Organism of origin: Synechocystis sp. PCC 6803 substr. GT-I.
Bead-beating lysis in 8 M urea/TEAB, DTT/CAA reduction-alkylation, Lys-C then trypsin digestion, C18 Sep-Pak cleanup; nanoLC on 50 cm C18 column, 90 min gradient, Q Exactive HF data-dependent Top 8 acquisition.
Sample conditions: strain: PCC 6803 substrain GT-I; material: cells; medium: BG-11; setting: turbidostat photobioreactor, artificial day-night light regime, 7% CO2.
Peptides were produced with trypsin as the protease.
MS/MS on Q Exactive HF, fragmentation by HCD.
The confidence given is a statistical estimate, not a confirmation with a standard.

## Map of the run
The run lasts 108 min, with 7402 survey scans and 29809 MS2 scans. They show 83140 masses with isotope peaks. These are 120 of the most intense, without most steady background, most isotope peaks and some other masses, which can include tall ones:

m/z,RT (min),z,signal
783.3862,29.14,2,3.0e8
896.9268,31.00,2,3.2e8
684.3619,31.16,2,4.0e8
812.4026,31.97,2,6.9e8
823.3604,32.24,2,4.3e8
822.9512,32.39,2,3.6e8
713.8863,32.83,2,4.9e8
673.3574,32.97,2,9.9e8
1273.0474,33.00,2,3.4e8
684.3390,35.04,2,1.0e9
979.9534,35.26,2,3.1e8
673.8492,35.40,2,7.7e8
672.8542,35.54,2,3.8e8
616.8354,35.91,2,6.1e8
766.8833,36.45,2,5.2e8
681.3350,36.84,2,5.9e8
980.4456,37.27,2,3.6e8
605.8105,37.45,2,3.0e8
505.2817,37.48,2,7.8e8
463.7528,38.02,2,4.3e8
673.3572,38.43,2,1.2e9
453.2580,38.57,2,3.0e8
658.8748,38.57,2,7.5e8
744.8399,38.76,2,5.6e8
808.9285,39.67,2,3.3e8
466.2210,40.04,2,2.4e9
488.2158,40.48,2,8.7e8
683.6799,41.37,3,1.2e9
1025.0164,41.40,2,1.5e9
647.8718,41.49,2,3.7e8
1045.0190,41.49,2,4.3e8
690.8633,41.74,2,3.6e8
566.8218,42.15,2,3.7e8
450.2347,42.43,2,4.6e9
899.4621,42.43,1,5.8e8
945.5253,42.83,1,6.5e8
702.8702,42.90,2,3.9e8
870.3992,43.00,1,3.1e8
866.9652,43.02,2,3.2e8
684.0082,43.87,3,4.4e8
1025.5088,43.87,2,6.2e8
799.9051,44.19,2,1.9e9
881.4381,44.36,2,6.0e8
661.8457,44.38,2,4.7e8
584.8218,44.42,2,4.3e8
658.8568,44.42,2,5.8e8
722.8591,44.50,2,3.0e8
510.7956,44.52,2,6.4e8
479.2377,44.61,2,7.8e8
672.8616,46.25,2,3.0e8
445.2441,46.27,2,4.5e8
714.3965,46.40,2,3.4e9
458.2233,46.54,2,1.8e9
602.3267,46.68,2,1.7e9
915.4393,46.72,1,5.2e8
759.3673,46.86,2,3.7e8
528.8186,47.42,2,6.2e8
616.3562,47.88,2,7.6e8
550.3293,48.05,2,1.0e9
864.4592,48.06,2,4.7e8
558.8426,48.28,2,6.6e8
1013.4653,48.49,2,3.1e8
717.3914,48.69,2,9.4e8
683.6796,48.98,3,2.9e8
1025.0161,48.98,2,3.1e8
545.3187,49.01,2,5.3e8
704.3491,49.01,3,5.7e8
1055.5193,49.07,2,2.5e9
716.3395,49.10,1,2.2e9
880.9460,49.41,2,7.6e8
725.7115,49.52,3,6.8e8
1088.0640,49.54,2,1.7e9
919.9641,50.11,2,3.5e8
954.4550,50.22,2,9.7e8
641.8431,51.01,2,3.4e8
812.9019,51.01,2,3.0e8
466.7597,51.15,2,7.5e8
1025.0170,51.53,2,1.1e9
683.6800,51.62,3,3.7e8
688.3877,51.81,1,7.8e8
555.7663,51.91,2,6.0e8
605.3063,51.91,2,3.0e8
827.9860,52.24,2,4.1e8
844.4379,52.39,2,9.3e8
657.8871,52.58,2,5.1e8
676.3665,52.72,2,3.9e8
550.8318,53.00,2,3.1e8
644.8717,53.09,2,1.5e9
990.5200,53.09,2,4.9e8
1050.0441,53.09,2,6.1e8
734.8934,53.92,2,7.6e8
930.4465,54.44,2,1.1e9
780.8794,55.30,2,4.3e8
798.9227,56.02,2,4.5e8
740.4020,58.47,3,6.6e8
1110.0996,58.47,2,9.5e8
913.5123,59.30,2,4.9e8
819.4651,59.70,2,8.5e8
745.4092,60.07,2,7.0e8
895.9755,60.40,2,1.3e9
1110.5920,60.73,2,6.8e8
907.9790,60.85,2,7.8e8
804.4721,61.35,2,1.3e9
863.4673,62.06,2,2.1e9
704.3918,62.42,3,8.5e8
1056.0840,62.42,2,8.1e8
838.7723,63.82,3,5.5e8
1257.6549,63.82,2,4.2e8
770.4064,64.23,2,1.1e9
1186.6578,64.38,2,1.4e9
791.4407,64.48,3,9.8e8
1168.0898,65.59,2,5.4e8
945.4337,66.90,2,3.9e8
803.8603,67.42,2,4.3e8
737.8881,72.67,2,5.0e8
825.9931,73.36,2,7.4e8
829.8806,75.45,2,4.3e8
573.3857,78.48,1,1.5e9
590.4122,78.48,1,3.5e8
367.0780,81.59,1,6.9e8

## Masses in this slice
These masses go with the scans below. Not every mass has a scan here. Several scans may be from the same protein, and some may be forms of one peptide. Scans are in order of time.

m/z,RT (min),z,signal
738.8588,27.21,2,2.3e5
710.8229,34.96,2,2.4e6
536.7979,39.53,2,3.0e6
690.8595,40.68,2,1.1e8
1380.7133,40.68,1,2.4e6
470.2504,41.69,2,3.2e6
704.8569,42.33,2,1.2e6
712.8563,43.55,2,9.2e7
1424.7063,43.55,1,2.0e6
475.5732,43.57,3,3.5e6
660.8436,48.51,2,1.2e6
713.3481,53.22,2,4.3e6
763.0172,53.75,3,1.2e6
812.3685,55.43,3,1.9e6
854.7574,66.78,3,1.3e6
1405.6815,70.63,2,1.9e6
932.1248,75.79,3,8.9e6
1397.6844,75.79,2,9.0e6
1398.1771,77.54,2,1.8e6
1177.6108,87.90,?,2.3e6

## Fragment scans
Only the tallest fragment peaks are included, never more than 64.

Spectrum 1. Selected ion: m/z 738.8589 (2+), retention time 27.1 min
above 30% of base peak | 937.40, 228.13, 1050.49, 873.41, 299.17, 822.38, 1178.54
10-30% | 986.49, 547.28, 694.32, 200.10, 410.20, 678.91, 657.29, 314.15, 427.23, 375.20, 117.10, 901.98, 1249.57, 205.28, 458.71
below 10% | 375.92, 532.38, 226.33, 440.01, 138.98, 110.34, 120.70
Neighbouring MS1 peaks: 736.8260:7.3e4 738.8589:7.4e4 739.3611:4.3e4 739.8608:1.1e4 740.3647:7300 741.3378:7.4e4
Peak annotations:
y8: 937.40
b2: 228.13
y9: 1050.49
y8-CH4SO: 873.41
b3: 299.17
y7: 822.38
y10: 1178.54
y9-CH4SO: 986.49
y5: 547.28
y6: 694.32
AQ internal: 200.10
b4-NH3: 410.20
NAQ internal: 314.15
b4: 427.23
y3: 375.20
y11: 1249.57
Putative peptide: LNAQIDQM[Oxidation]TAEAR (99%)
Source protein: Sll1863 protein (sll1863, P74485)

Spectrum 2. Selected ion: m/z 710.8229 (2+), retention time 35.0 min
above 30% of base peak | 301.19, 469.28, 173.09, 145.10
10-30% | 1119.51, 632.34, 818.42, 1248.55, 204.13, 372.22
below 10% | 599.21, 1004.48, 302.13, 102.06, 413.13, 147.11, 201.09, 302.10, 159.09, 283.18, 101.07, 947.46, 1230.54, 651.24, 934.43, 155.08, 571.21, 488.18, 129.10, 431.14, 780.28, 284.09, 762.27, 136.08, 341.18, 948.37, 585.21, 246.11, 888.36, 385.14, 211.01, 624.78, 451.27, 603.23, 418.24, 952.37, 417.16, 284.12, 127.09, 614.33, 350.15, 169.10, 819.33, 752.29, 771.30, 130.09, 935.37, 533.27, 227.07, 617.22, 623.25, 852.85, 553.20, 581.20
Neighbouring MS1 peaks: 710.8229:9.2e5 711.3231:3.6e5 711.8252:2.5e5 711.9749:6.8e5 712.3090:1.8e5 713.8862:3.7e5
Peak annotations:
y3: 301.19
y5: 469.28
b2: 173.09
a2: 145.10
y10: 1119.51
y6: 632.34
y7: 818.42
y11: 1248.55
y2: 204.13
y4: 372.22
y9: 1004.48
b3: 302.13
imm E: 102.06
y1: 147.11
AE internal: 201.09
EN[Deamidated]G internal: 302.10
imm W: 159.09
y3-H2O: 283.18
y8: 947.46
y11-H2O: 1230.54
b2-H2O: 155.08
N[Deamidated]GEW internal: 488.18
y1-H2O: 129.10
EN[Deamidated]GE internal: 431.14
EN[Deamidated]G-H2O internal: 284.09
imm Y: 136.08
b6-H2O: 585.21
y11 2+: 624.78
b6: 603.23
b8: 952.37
b4: 417.16
b3-H2O: 284.12
WY internal: 350.15
PA internal: 169.10
b7-H2O: 771.30
y1-NH3: 130.09
Putative peptide: TAEN[Deamidated]GEWYPAPGK (99%)
Source protein: 4-alpha-glucanotransferase (malQ, P72785)

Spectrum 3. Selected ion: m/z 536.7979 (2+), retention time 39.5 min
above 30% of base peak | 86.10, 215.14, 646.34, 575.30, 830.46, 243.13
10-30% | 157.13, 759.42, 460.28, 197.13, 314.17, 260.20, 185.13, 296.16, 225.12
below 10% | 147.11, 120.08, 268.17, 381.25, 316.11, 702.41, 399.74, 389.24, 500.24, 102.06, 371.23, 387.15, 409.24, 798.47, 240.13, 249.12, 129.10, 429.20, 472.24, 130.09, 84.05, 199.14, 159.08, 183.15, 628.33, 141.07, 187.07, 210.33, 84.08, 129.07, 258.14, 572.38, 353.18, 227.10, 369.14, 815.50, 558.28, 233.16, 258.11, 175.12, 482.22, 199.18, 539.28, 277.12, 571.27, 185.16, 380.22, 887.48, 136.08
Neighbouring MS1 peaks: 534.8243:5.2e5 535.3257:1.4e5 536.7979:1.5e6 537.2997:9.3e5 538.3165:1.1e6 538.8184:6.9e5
Peak annotations:
imm L/I: 86.10
a2: 157.13
y4: 460.28
AIE internal: 314.17
y2: 260.20
b2: 185.13
AIE-H2O internal: 296.16
y1: 147.11
y3: 389.24
imm E: 102.06
y3-H2O: 371.23
y1-H2O: 129.10
DAIE internal: 429.20
y1-NH3: 130.09
imm E-H2O: 84.05
imm K-NH3: 84.08
b4-H2O: 353.18
Putative peptide: AIDAIEAEIK (95%)
Source protein: Serine/threonine-protein kinase A (spkA, Q9FAB3)

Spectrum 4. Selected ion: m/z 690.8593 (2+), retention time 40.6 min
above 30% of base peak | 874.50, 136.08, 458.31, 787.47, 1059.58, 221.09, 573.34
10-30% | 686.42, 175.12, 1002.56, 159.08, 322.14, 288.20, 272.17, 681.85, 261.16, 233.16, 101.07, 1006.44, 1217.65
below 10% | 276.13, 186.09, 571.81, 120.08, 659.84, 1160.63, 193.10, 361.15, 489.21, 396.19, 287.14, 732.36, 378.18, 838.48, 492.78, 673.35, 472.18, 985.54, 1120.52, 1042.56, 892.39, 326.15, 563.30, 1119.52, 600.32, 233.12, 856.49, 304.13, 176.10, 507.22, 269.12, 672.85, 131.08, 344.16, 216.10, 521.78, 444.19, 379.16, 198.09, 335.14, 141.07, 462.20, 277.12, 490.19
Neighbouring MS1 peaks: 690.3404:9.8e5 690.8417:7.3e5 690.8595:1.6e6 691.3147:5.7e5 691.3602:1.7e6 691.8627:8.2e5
Peak annotations:
y8: 874.50
imm Y: 136.08
y4: 458.31
y7: 787.47
y10: 1059.58
b2: 221.09
y5: 573.34
y6: 686.42
y1: 175.12
y9: 1002.56
GT internal: 159.08
b3: 322.14
y2: 288.20
parent-H2O 2+: 681.85
imm Q: 101.07
y12: 1217.65
GQ internal: 186.09
y11-H2O 2+: 571.81
y11: 1160.63
a2: 193.10
b4-H2O: 361.15
b5-H2O: 489.21
TGQ internal: 287.14
y9-H2O 2+: 492.78
y9-NH3: 985.54
y10-NH3: 1042.56
y12-H2O 2+: 600.32
y8-H2O: 856.49
b3-H2O: 304.13
b5: 507.22
TGQ-H2O internal: 269.12
GT-CO internal: 131.08
GTGQ internal: 344.16
QS internal: 216.10
y10-NH3 2+: 521.78
b4: 379.16
QS-H2O internal: 198.09
GT-H2O internal: 141.07
b5-NH3: 490.19
Putative peptide: YGTGQSTLDGIIR (99%)
Source protein: Adenosylhomocysteinase (ahcY, P74008)

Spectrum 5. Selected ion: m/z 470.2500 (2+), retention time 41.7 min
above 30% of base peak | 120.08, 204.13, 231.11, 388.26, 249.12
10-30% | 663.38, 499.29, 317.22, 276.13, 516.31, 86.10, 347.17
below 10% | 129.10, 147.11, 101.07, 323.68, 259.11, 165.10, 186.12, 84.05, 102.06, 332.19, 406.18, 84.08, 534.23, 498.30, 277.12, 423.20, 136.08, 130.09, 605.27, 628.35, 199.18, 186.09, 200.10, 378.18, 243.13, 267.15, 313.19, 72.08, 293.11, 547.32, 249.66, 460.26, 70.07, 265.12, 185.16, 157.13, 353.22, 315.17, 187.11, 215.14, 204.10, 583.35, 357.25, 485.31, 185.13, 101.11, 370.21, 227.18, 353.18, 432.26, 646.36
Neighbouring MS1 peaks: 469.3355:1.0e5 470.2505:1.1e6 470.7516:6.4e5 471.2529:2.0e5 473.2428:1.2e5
Peak annotations:
imm F: 120.08
y2: 204.13
y4: 388.26
a2: 249.12
y6: 663.38
y5-NH3: 499.29
y3: 317.22
FQ internal: 276.13
y5: 516.31
imm L/I: 86.10
FQA internal: 347.17
y1-H2O: 129.10
y1: 147.11
imm Q: 101.07
y6-NH3 2+: 323.68
b2-H2O: 259.11
y2-H2O: 186.12
imm E-H2O: 84.05
a1: 102.06
y6 2+: 332.19
b3-H2O: 406.18
imm K-NH3: 84.08
b4-H2O: 534.23
b2: 277.12
FFQ internal: 423.20
y1-NH3: 130.09
b5-H2O: 605.27
QA internal: 200.10
QAL internal: 313.19
FQAL internal: 460.26
AL-CO internal: 157.13
y2-NH3: 187.11
AL internal: 185.13
imm K: 101.11
QALG internal: 370.21
y6-NH3: 646.36
Putative peptide: EFFQALGK (99%)
Source protein: 4-alpha-glucanotransferase (malQ, P72785)

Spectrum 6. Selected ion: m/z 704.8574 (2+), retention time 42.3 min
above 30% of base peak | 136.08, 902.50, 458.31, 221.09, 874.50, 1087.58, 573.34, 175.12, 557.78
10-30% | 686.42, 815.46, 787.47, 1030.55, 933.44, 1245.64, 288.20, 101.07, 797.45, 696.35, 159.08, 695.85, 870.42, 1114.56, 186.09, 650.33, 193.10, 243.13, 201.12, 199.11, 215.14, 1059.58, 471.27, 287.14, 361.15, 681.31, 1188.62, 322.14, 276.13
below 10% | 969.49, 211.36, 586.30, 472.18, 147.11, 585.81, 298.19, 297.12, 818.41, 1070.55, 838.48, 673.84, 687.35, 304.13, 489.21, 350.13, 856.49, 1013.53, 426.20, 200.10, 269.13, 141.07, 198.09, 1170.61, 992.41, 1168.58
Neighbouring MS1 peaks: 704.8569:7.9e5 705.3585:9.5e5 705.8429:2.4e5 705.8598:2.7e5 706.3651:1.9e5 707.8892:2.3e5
Against scan 4, this peptide measures about 28.00 Da heavier. The peaks in common include that scan's b2, b3, y1, y2, y4, y5, y6 and y7. Shifted by that mass: that scan's y8 to 902.50, y9 to 1030.55, y10 to 1087.58, y11 to 1188.62, y12 to 1245.64.
Peak annotations:
imm Y: 136.08
y8: 902.50
y4: 458.31
b2: 221.09
y10: 1087.58
y5: 573.34
y1: 175.12
y6: 686.42
y7: 787.47
y9: 1030.55
y12: 1245.64
y2: 288.20
imm Q: 101.07
parent-NH3 2+: 696.35
GT internal: 159.08
parent-H2O 2+: 695.85
GQ internal: 186.09
a2: 193.10
TL internal: 215.14
TGQ internal: 287.14
b4-H2O: 361.15
y11: 1188.62
b3: 322.14
y11-NH3 2+: 586.30
y11-H2O 2+: 585.81
y10-NH3: 1070.55
b3-H2O: 304.13
b5-H2O: 489.21
y9-NH3: 1013.53
TGQ-H2O internal: 269.13
GT-H2O internal: 141.07
y11-H2O: 1170.61
Putative peptide: YGTGQS[Formyl]TLDGIIR (55%); alternatively YGTGQST[Formyl]LDGIIR (35%)
Localization is not certain.
Source protein: Adenosylhomocysteinase (ahcY, P74008)

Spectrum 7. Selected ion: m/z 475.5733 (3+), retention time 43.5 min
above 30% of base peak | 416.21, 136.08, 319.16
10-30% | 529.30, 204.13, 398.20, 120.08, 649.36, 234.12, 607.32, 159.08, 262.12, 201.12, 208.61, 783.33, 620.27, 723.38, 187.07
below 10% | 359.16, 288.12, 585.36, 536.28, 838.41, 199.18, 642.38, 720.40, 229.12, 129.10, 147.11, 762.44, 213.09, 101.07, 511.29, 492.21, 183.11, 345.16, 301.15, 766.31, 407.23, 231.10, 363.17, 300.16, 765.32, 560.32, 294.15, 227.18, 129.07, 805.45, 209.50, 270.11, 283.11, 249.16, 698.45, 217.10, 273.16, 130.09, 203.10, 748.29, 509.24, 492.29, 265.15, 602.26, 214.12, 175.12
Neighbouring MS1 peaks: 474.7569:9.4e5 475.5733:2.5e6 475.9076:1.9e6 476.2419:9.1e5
Peak annotations:
y4: 416.21
imm Y: 136.08
y3: 319.16
y5: 529.30
y2: 204.13
y4-H2O: 398.20
imm F: 120.08
a2: 234.12
b2: 262.12
y4 2+: 208.61
b6: 783.33
b5: 620.27
TEQ internal: 359.16
IL-CO internal: 199.18
y6: 642.38
y1-H2O: 129.10
y1: 147.11
PN[Deamidated] internal: 213.09
imm Q: 101.07
b4: 492.21
b3-H2O: 345.16
y3-H2O: 301.15
b6-NH3: 766.31
TE internal: 231.10
b3: 363.17
b6-H2O: 765.32
IL internal: 227.18
y7: 805.45
PN[Deamidated]G internal: 270.11
y1-NH3: 130.09
TE-CO internal: 203.10
y5 2+: 265.15
b5-H2O: 602.26
Putative peptide: NFTEQYILPN[Deamidated]GK (99%)
Source protein: Adenosylhomocysteinase (ahcY, P74008)

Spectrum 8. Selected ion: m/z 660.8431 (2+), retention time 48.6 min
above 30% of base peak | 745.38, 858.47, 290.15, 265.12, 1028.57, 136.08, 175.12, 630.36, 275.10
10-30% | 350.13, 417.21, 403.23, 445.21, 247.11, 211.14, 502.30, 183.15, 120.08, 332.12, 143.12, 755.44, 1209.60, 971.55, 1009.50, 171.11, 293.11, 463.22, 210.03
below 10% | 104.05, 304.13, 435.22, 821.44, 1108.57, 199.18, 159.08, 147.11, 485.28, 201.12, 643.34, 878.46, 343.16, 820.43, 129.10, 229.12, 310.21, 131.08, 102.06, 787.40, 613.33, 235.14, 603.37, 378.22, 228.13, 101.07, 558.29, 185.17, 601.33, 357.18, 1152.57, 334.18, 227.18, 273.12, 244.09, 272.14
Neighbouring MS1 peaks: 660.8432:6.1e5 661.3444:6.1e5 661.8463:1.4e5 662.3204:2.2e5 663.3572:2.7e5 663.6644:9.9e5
Peak annotations:
y6: 745.38
y7: 858.47
y2: 290.15
a2: 265.12
y9: 1028.57
imm Y: 136.08
y1: 175.12
y5: 630.36
b2-H2O: 275.10
b3: 350.13
y3: 403.23
b4-H2O: 445.21
y4: 502.30
b3-H2O: 332.12
GL-CO internal: 143.12
y8: 971.55
GL internal: 171.11
b2: 293.11
b4: 463.22
a4: 435.22
LI-CO internal: 199.18
ID-CO internal: 201.12
DQV internal: 343.16
ID internal: 229.12
a1: 102.06
y5-NH3: 613.33
QV internal: 228.13
imm Q: 101.07
b5-H2O: 558.29
IDQ internal: 357.18
YGL internal: 334.18
LI internal: 227.18
y2-NH3: 273.12
DQ internal: 244.09
y2-H2O: 272.14
Putative peptide: EYGLIDQVIN[Deamidated]R (99%)
Source protein: ATP-dependent Clp protease proteolytic subunit 1 (clpP1, P54416)

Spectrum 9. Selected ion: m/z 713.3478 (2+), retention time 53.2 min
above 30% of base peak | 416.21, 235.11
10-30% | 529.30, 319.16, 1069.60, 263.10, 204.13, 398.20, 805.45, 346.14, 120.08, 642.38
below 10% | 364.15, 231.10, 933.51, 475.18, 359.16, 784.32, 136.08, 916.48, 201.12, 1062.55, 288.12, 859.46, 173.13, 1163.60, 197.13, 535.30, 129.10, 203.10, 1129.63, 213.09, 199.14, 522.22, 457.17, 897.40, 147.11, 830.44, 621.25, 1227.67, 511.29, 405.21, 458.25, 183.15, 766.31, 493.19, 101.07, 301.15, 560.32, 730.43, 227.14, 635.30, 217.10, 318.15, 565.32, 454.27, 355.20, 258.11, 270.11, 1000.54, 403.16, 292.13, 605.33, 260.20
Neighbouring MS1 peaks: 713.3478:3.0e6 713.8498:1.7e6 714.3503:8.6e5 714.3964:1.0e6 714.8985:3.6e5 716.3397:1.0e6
Compared with scan 7, this peptide measures about 0.98 Da heavier. Shared peaks include scan 7's y1, y2, y3, y4, y5, y6 and y7. Moved by the same mass: that scan's b2 to 263.10, b3 to 364.15, b4 to 493.19, b5 to 621.25, b6 to 784.32.
Peak annotations:
y4: 416.21
a2: 235.11
y5: 529.30
y3: 319.16
b2: 263.10
y2: 204.13
y4-H2O: 398.20
y7: 805.45
b3-H2O: 346.14
imm F: 120.08
y6: 642.38
b3: 364.15
TE internal: 231.10
y8: 933.51
b4-H2O: 475.18
TEQ internal: 359.16
b6: 784.32
imm Y: 136.08
y8-NH3: 916.48
y9: 1062.55
y10: 1163.60
y1-H2O: 129.10
TE-CO internal: 203.10
PN[Deamidated] internal: 213.09
TEQY internal: 522.22
b7: 897.40
y1: 147.11
b5: 621.25
QYI internal: 405.21
b6-H2O: 766.31
b4: 493.19
imm Q: 101.07
y3-H2O: 301.15
EQ internal: 258.11
PN[Deamidated]G internal: 270.11
QY internal: 292.13
Putative peptide: N[Deamidated]FTEQYILPN[Deamidated]GK (99%)
Source protein: Adenosylhomocysteinase (ahcY, P74008)

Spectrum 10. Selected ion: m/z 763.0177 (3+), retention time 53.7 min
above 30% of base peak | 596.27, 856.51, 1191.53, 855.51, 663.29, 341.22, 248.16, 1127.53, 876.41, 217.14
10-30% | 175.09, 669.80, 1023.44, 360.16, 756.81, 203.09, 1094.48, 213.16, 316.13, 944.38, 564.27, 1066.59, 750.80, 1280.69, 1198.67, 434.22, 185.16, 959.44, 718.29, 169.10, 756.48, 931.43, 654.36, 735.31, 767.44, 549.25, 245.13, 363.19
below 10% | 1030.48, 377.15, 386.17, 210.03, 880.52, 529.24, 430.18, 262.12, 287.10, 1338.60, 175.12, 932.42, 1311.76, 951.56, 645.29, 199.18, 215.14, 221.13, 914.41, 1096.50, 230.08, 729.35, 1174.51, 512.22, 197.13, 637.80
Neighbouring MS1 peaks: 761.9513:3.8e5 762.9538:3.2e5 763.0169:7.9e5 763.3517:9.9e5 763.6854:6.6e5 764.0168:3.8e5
Peak annotations:
y11 2+: 596.27
y11: 1191.53
y6: 663.29
y2: 248.16
y11-CH4SO: 1127.53
y8: 876.41
a2: 175.09
y12 2+: 669.80
y9: 1023.44
b2: 203.09
y10: 1094.48
VL internal: 213.16
PAM[Oxidation] internal: 316.13
y11-CH4SO 2+: 564.27
y4: 434.22
VL-CO internal: 185.16
y9-CH4SO: 959.44
b7-NH3: 718.29
PA internal: 169.10
b9-H2O: 931.43
b7: 735.31
y5: 549.25
y3: 363.19
y10-CH4SO: 1030.48
FND internal: 377.15
NDGV internal: 386.17
PAM[Oxidation]NV internal: 529.24
PAM[Oxidation]N internal: 430.18
FN internal: 262.12
NDG internal: 287.10
y12: 1338.60
b9-NH3: 932.42
LT internal: 215.14
ND internal: 230.08
y11-NH3: 1174.51
y9 2+: 512.22
LT-H2O internal: 197.13
y12-CH4SO 2+: 637.80
Putative peptide: AMFNDGVLTFPAM[Oxidation]NVNDADTK (99%)
Source protein: Adenosylhomocysteinase (ahcY, P74008)

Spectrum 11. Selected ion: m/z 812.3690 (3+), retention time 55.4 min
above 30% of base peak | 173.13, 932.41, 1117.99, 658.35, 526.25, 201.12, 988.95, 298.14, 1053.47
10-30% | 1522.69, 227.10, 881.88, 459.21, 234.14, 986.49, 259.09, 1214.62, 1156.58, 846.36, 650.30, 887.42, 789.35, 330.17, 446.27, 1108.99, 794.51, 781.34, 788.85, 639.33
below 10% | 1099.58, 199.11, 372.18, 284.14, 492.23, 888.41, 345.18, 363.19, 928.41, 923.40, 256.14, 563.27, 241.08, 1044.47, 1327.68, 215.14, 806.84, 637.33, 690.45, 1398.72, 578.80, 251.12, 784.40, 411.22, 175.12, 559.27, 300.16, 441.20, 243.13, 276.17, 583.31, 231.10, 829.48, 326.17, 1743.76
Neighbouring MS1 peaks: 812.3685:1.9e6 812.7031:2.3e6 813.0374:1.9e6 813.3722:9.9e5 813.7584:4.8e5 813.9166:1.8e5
Peak annotations:
a2: 173.13
y16 2+: 932.41
y19 2+: 1117.99
b2: 201.12
y17 2+: 988.95
y18 2+: 1053.47
y15 2+: 881.88
b4: 459.21
y2: 234.14
EE internal: 259.09
y14 2+: 846.36
y6: 650.30
y13 2+ isotope: 789.35
b3: 330.17
y19-H2O 2+: 1108.99
y7: 781.34
y13 2+: 788.85
LEE internal: 372.18
y4: 492.23
y3-H2O: 345.18
y3: 363.19
y8: 928.41
y16-H2O 2+: 923.40
y5: 563.27
EE-H2O internal: 241.08
y18-H2O 2+: 1044.47
IT internal: 215.14
b4-H2O: 441.20
LE internal: 243.13
TE internal: 231.10
Putative peptide: SLEEITADTERDFFMSAEESK (99%)
Source protein: ATP-dependent Clp protease proteolytic subunit 1 (clpP1, P54416)

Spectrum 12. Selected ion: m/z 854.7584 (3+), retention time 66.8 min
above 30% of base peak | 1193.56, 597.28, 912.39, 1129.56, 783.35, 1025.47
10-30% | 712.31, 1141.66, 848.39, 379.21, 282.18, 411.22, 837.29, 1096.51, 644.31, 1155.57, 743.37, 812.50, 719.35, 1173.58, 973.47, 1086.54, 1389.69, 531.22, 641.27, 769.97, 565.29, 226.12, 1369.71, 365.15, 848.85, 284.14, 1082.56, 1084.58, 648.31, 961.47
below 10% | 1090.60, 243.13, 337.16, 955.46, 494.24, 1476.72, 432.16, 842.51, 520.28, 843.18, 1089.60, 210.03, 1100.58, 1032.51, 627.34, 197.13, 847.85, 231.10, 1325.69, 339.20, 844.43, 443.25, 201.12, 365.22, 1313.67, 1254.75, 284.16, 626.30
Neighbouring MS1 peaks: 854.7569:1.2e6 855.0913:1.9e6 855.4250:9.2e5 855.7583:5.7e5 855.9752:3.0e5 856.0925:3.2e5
Peak annotations:
y11: 1193.56
y11 2+: 597.28
y8: 912.39
y11-CH4SO: 1129.56
y7: 783.35
y9: 1025.47
y6: 712.31
y8-CH4SO: 848.39
y3: 379.21
PAI internal: 282.18
PAIE internal: 411.22
y10: 1096.51
b7: 644.31
b12-H2O: 1155.57
b8: 743.37
y7-CH4SO: 719.35
b12: 1173.58
b10: 973.47
b11: 1086.54
y13: 1389.69
b6: 531.22
y5: 641.27
y11-CH4SO 2+: 565.29
b14: 1369.71
y6-CH4SO: 648.31
y9-CH4SO: 961.47
EI internal: 243.13
b10-H2O: 955.46
y4: 494.24
y14: 1476.72
b5: 432.16
y10-CH4SO: 1032.51
PV internal: 197.13
TE internal: 231.10
y13-CH4SO: 1325.69
b9: 844.43
IVTE internal: 443.25
VT internal: 201.12
PVPA internal: 365.22
SPV internal: 284.16
b7-H2O: 626.30
Putative peptide: GMGADVIVTEISPVPAIEAAM[Oxidation]DGFR (99%)
Source protein: Adenosylhomocysteinase (ahcY, P74008)

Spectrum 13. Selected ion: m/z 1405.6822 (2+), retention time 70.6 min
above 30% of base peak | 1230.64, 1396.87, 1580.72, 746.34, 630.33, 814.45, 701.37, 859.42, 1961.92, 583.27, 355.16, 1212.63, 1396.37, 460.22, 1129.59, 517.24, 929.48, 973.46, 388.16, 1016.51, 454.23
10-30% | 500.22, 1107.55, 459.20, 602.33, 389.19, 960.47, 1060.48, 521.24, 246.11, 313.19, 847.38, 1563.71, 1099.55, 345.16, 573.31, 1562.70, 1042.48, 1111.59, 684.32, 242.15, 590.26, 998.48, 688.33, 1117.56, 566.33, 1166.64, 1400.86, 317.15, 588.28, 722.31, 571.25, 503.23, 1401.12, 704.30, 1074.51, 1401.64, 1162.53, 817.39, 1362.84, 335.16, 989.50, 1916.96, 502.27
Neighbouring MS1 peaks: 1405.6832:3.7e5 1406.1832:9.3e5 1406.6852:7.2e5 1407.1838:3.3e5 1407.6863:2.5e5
Peak annotations:
b12: 1230.64
y14: 1580.72
PEQVEY internal: 746.34
b6: 630.33
b8: 814.45
b7: 701.37
PEQVE internal: 583.27
PEQ internal: 355.16
b12-H2O: 1212.63
b4: 460.22
b11: 1129.59
b5: 517.24
b9: 929.48
NSW internal: 388.16
b10: 1016.51
PEQV internal: 454.23
b5-NH3: 500.22
NSWA internal: 459.20
a6: 602.33
AM[Oxidation]GI internal: 389.19
y5: 521.24
y3-H2O: 246.11
b3: 313.19
y14-NH3: 1563.71
SWA internal: 345.16
y14-H2O: 1562.70
b11-H2O: 1111.59
b2: 242.15
y6-H2O: 590.26
b6-CH4SO: 566.33
b12-CH4SO: 1166.64
y4-H2O: 317.15
y7: 722.31
y5-H2O: 503.23
y7-H2O: 704.30
y8-H2O: 817.39
y4: 335.16
Putative peptide: LQAM[Oxidation]GIAIDSLTPEQVEYINSWASGT (99%)
Source protein: Adenosylhomocysteinase (ahcY, P74008)

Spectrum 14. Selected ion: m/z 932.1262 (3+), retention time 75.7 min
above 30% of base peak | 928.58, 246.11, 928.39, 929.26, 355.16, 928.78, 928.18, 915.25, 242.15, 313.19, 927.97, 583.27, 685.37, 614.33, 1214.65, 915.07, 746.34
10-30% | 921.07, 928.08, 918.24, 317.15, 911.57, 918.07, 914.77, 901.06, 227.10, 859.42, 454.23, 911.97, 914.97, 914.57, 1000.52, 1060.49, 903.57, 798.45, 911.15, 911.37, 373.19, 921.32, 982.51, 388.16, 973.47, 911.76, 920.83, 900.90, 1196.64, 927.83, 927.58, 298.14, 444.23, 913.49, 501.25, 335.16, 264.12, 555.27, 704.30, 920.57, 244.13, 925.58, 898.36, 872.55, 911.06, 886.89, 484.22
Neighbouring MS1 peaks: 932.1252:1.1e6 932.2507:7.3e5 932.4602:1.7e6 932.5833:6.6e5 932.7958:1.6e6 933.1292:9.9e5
Relative to scan 13, this peptide measures about 15.99 Da lighter. Recurring here: scan 13's b2, b3 and y4. Moved by the same mass: scan 13's b4 to 444.23, b5 to 501.25, b6 to 614.33, b7 to 685.37, b8 to 798.45.
Peak annotations:
y3-H2O: 246.11
PEQ internal: 355.16
b2: 242.15
b3: 313.19
PEQVE internal: 583.27
b7: 685.37
b6: 614.33
b12: 1214.65
PEQVEY internal: 746.34
y4-H2O: 317.15
PEQV internal: 454.23
b10: 1000.52
b8: 798.45
AMGI internal: 373.19
b10-H2O: 982.51
NSW internal: 388.16
b12-H2O: 1196.64
b4: 444.23
b9: 913.49
b5: 501.25
y4: 335.16
y3: 264.12
y7-H2O: 704.30
b5-NH3: 484.22
Putative peptide: LQAMGIAIDSLTPEQVEYINSWASGT (90%)
Source protein: Adenosylhomocysteinase (ahcY, P74008)

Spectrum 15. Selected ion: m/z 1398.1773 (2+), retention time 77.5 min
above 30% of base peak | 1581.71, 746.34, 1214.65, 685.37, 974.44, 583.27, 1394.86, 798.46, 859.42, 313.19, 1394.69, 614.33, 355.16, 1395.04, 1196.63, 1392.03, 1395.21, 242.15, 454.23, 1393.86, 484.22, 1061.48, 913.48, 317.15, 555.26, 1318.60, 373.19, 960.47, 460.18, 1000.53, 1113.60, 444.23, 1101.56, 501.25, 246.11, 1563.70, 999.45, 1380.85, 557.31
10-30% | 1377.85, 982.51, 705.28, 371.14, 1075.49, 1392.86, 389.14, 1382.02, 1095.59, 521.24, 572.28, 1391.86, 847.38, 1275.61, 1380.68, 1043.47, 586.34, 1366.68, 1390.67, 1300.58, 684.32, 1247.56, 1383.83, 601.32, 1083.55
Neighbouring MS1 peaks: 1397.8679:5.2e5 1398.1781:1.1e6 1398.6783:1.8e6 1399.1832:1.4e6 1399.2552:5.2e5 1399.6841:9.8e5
Compared with scan 14, the neutral mass is about 0.98 Da heavier. Shared peaks include scan 14's b3, b4, b5, b6, b7, b8, b9 and b12.
Peak annotations:
y14: 1581.71
PEQVEY internal: 746.34
b12: 1214.65
b7: 685.37
PEQVE internal: 583.27
b8: 798.46
b3: 313.19
b6: 614.33
PEQ internal: 355.16
b12-H2O: 1196.63
b2: 242.15
PEQV internal: 454.23
b5-NH3: 484.22
b9: 913.48
y4-H2O: 317.15
AMGI internal: 373.19
N[Deamidated]SWA internal: 460.18
b11: 1113.60
b4: 444.23
b5: 501.25
y3-H2O: 246.11
y14-H2O: 1563.70
y9: 999.45
b10-H2O: 982.51
y7-H2O: 705.28
N[Deamidated]SW-H2O internal: 371.14
N[Deamidated]SW internal: 389.14
b11-H2O: 1095.59
y5: 521.24
a6: 586.34
Putative peptide: LQAMGIAIDSLTPEQVEYIN[Deamidated]SWASGT (90%)
Source protein: Adenosylhomocysteinase (ahcY, P74008)

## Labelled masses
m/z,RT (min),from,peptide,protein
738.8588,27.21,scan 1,LNAQIDQM[Oxidation]TAEAR,Sll1863 protein (P74485)
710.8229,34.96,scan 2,TAEN[Deamidated]GEWYPAPGK,malQ
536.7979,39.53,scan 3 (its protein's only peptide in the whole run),AIDAIEAEIK,spkA (rests on one peptide)
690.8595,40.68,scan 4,YGTGQSTLDGIIR,ahcY
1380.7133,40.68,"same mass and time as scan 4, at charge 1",YGTGQSTLDGIIR,ahcY
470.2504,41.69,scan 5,EFFQALGK,malQ
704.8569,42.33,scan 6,YGTGQS[Formyl]TLDGIIR (site uncertain),ahcY
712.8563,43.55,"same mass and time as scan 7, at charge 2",NFTEQYILPN[Deamidated]GK,ahcY
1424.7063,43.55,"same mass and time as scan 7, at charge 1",NFTEQYILPN[Deamidated]GK,ahcY
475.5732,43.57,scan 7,NFTEQYILPN[Deamidated]GK,ahcY
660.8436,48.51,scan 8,EYGLIDQVIN[Deamidated]R,clpP1
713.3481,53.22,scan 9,N[Deamidated]FTEQYILPN[Deamidated]GK,ahcY
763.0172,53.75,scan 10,AMFNDGVLTFPAM[Oxidation]NVNDADTK,ahcY
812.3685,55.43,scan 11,SLEEITADTERDFFMSAEESK,clpP1
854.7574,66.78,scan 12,GMGADVIVTEISPVPAIEAAM[Oxidation]DGFR,ahcY
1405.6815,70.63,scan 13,LQAM[Oxidation]GIAIDSLTPEQVEYINSWASGT,ahcY
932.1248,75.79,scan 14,LQAMGIAIDSLTPEQVEYINSWASGT,ahcY
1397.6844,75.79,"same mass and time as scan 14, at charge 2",LQAMGIAIDSLTPEQVEYINSWASGT,ahcY
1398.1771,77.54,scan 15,LQAMGIAIDSLTPEQVEYIN[Deamidated]SWASGT,ahcY
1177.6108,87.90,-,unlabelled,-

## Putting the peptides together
- Scans 2 and 5: 2 peptides of 4-alpha-glucanotransferase (malQ, P72785). These scans cover residues 315-335 of its 505 residues.
- Scans 4, 6, 7, 9, 10, 12, 13, 14 and 15: 5 peptides of Adenosylhomocysteinase (ahcY, P74008). These scans cover residues 167-187, 194-206, 235-259, 324-335 and 400-425 of its 425 residues.
- Scans 8 and 11: 2 peptides of ATP-dependent Clp protease proteolytic subunit 1 (clpP1, P54416). These scans cover residues 159-190 of its 198 residues.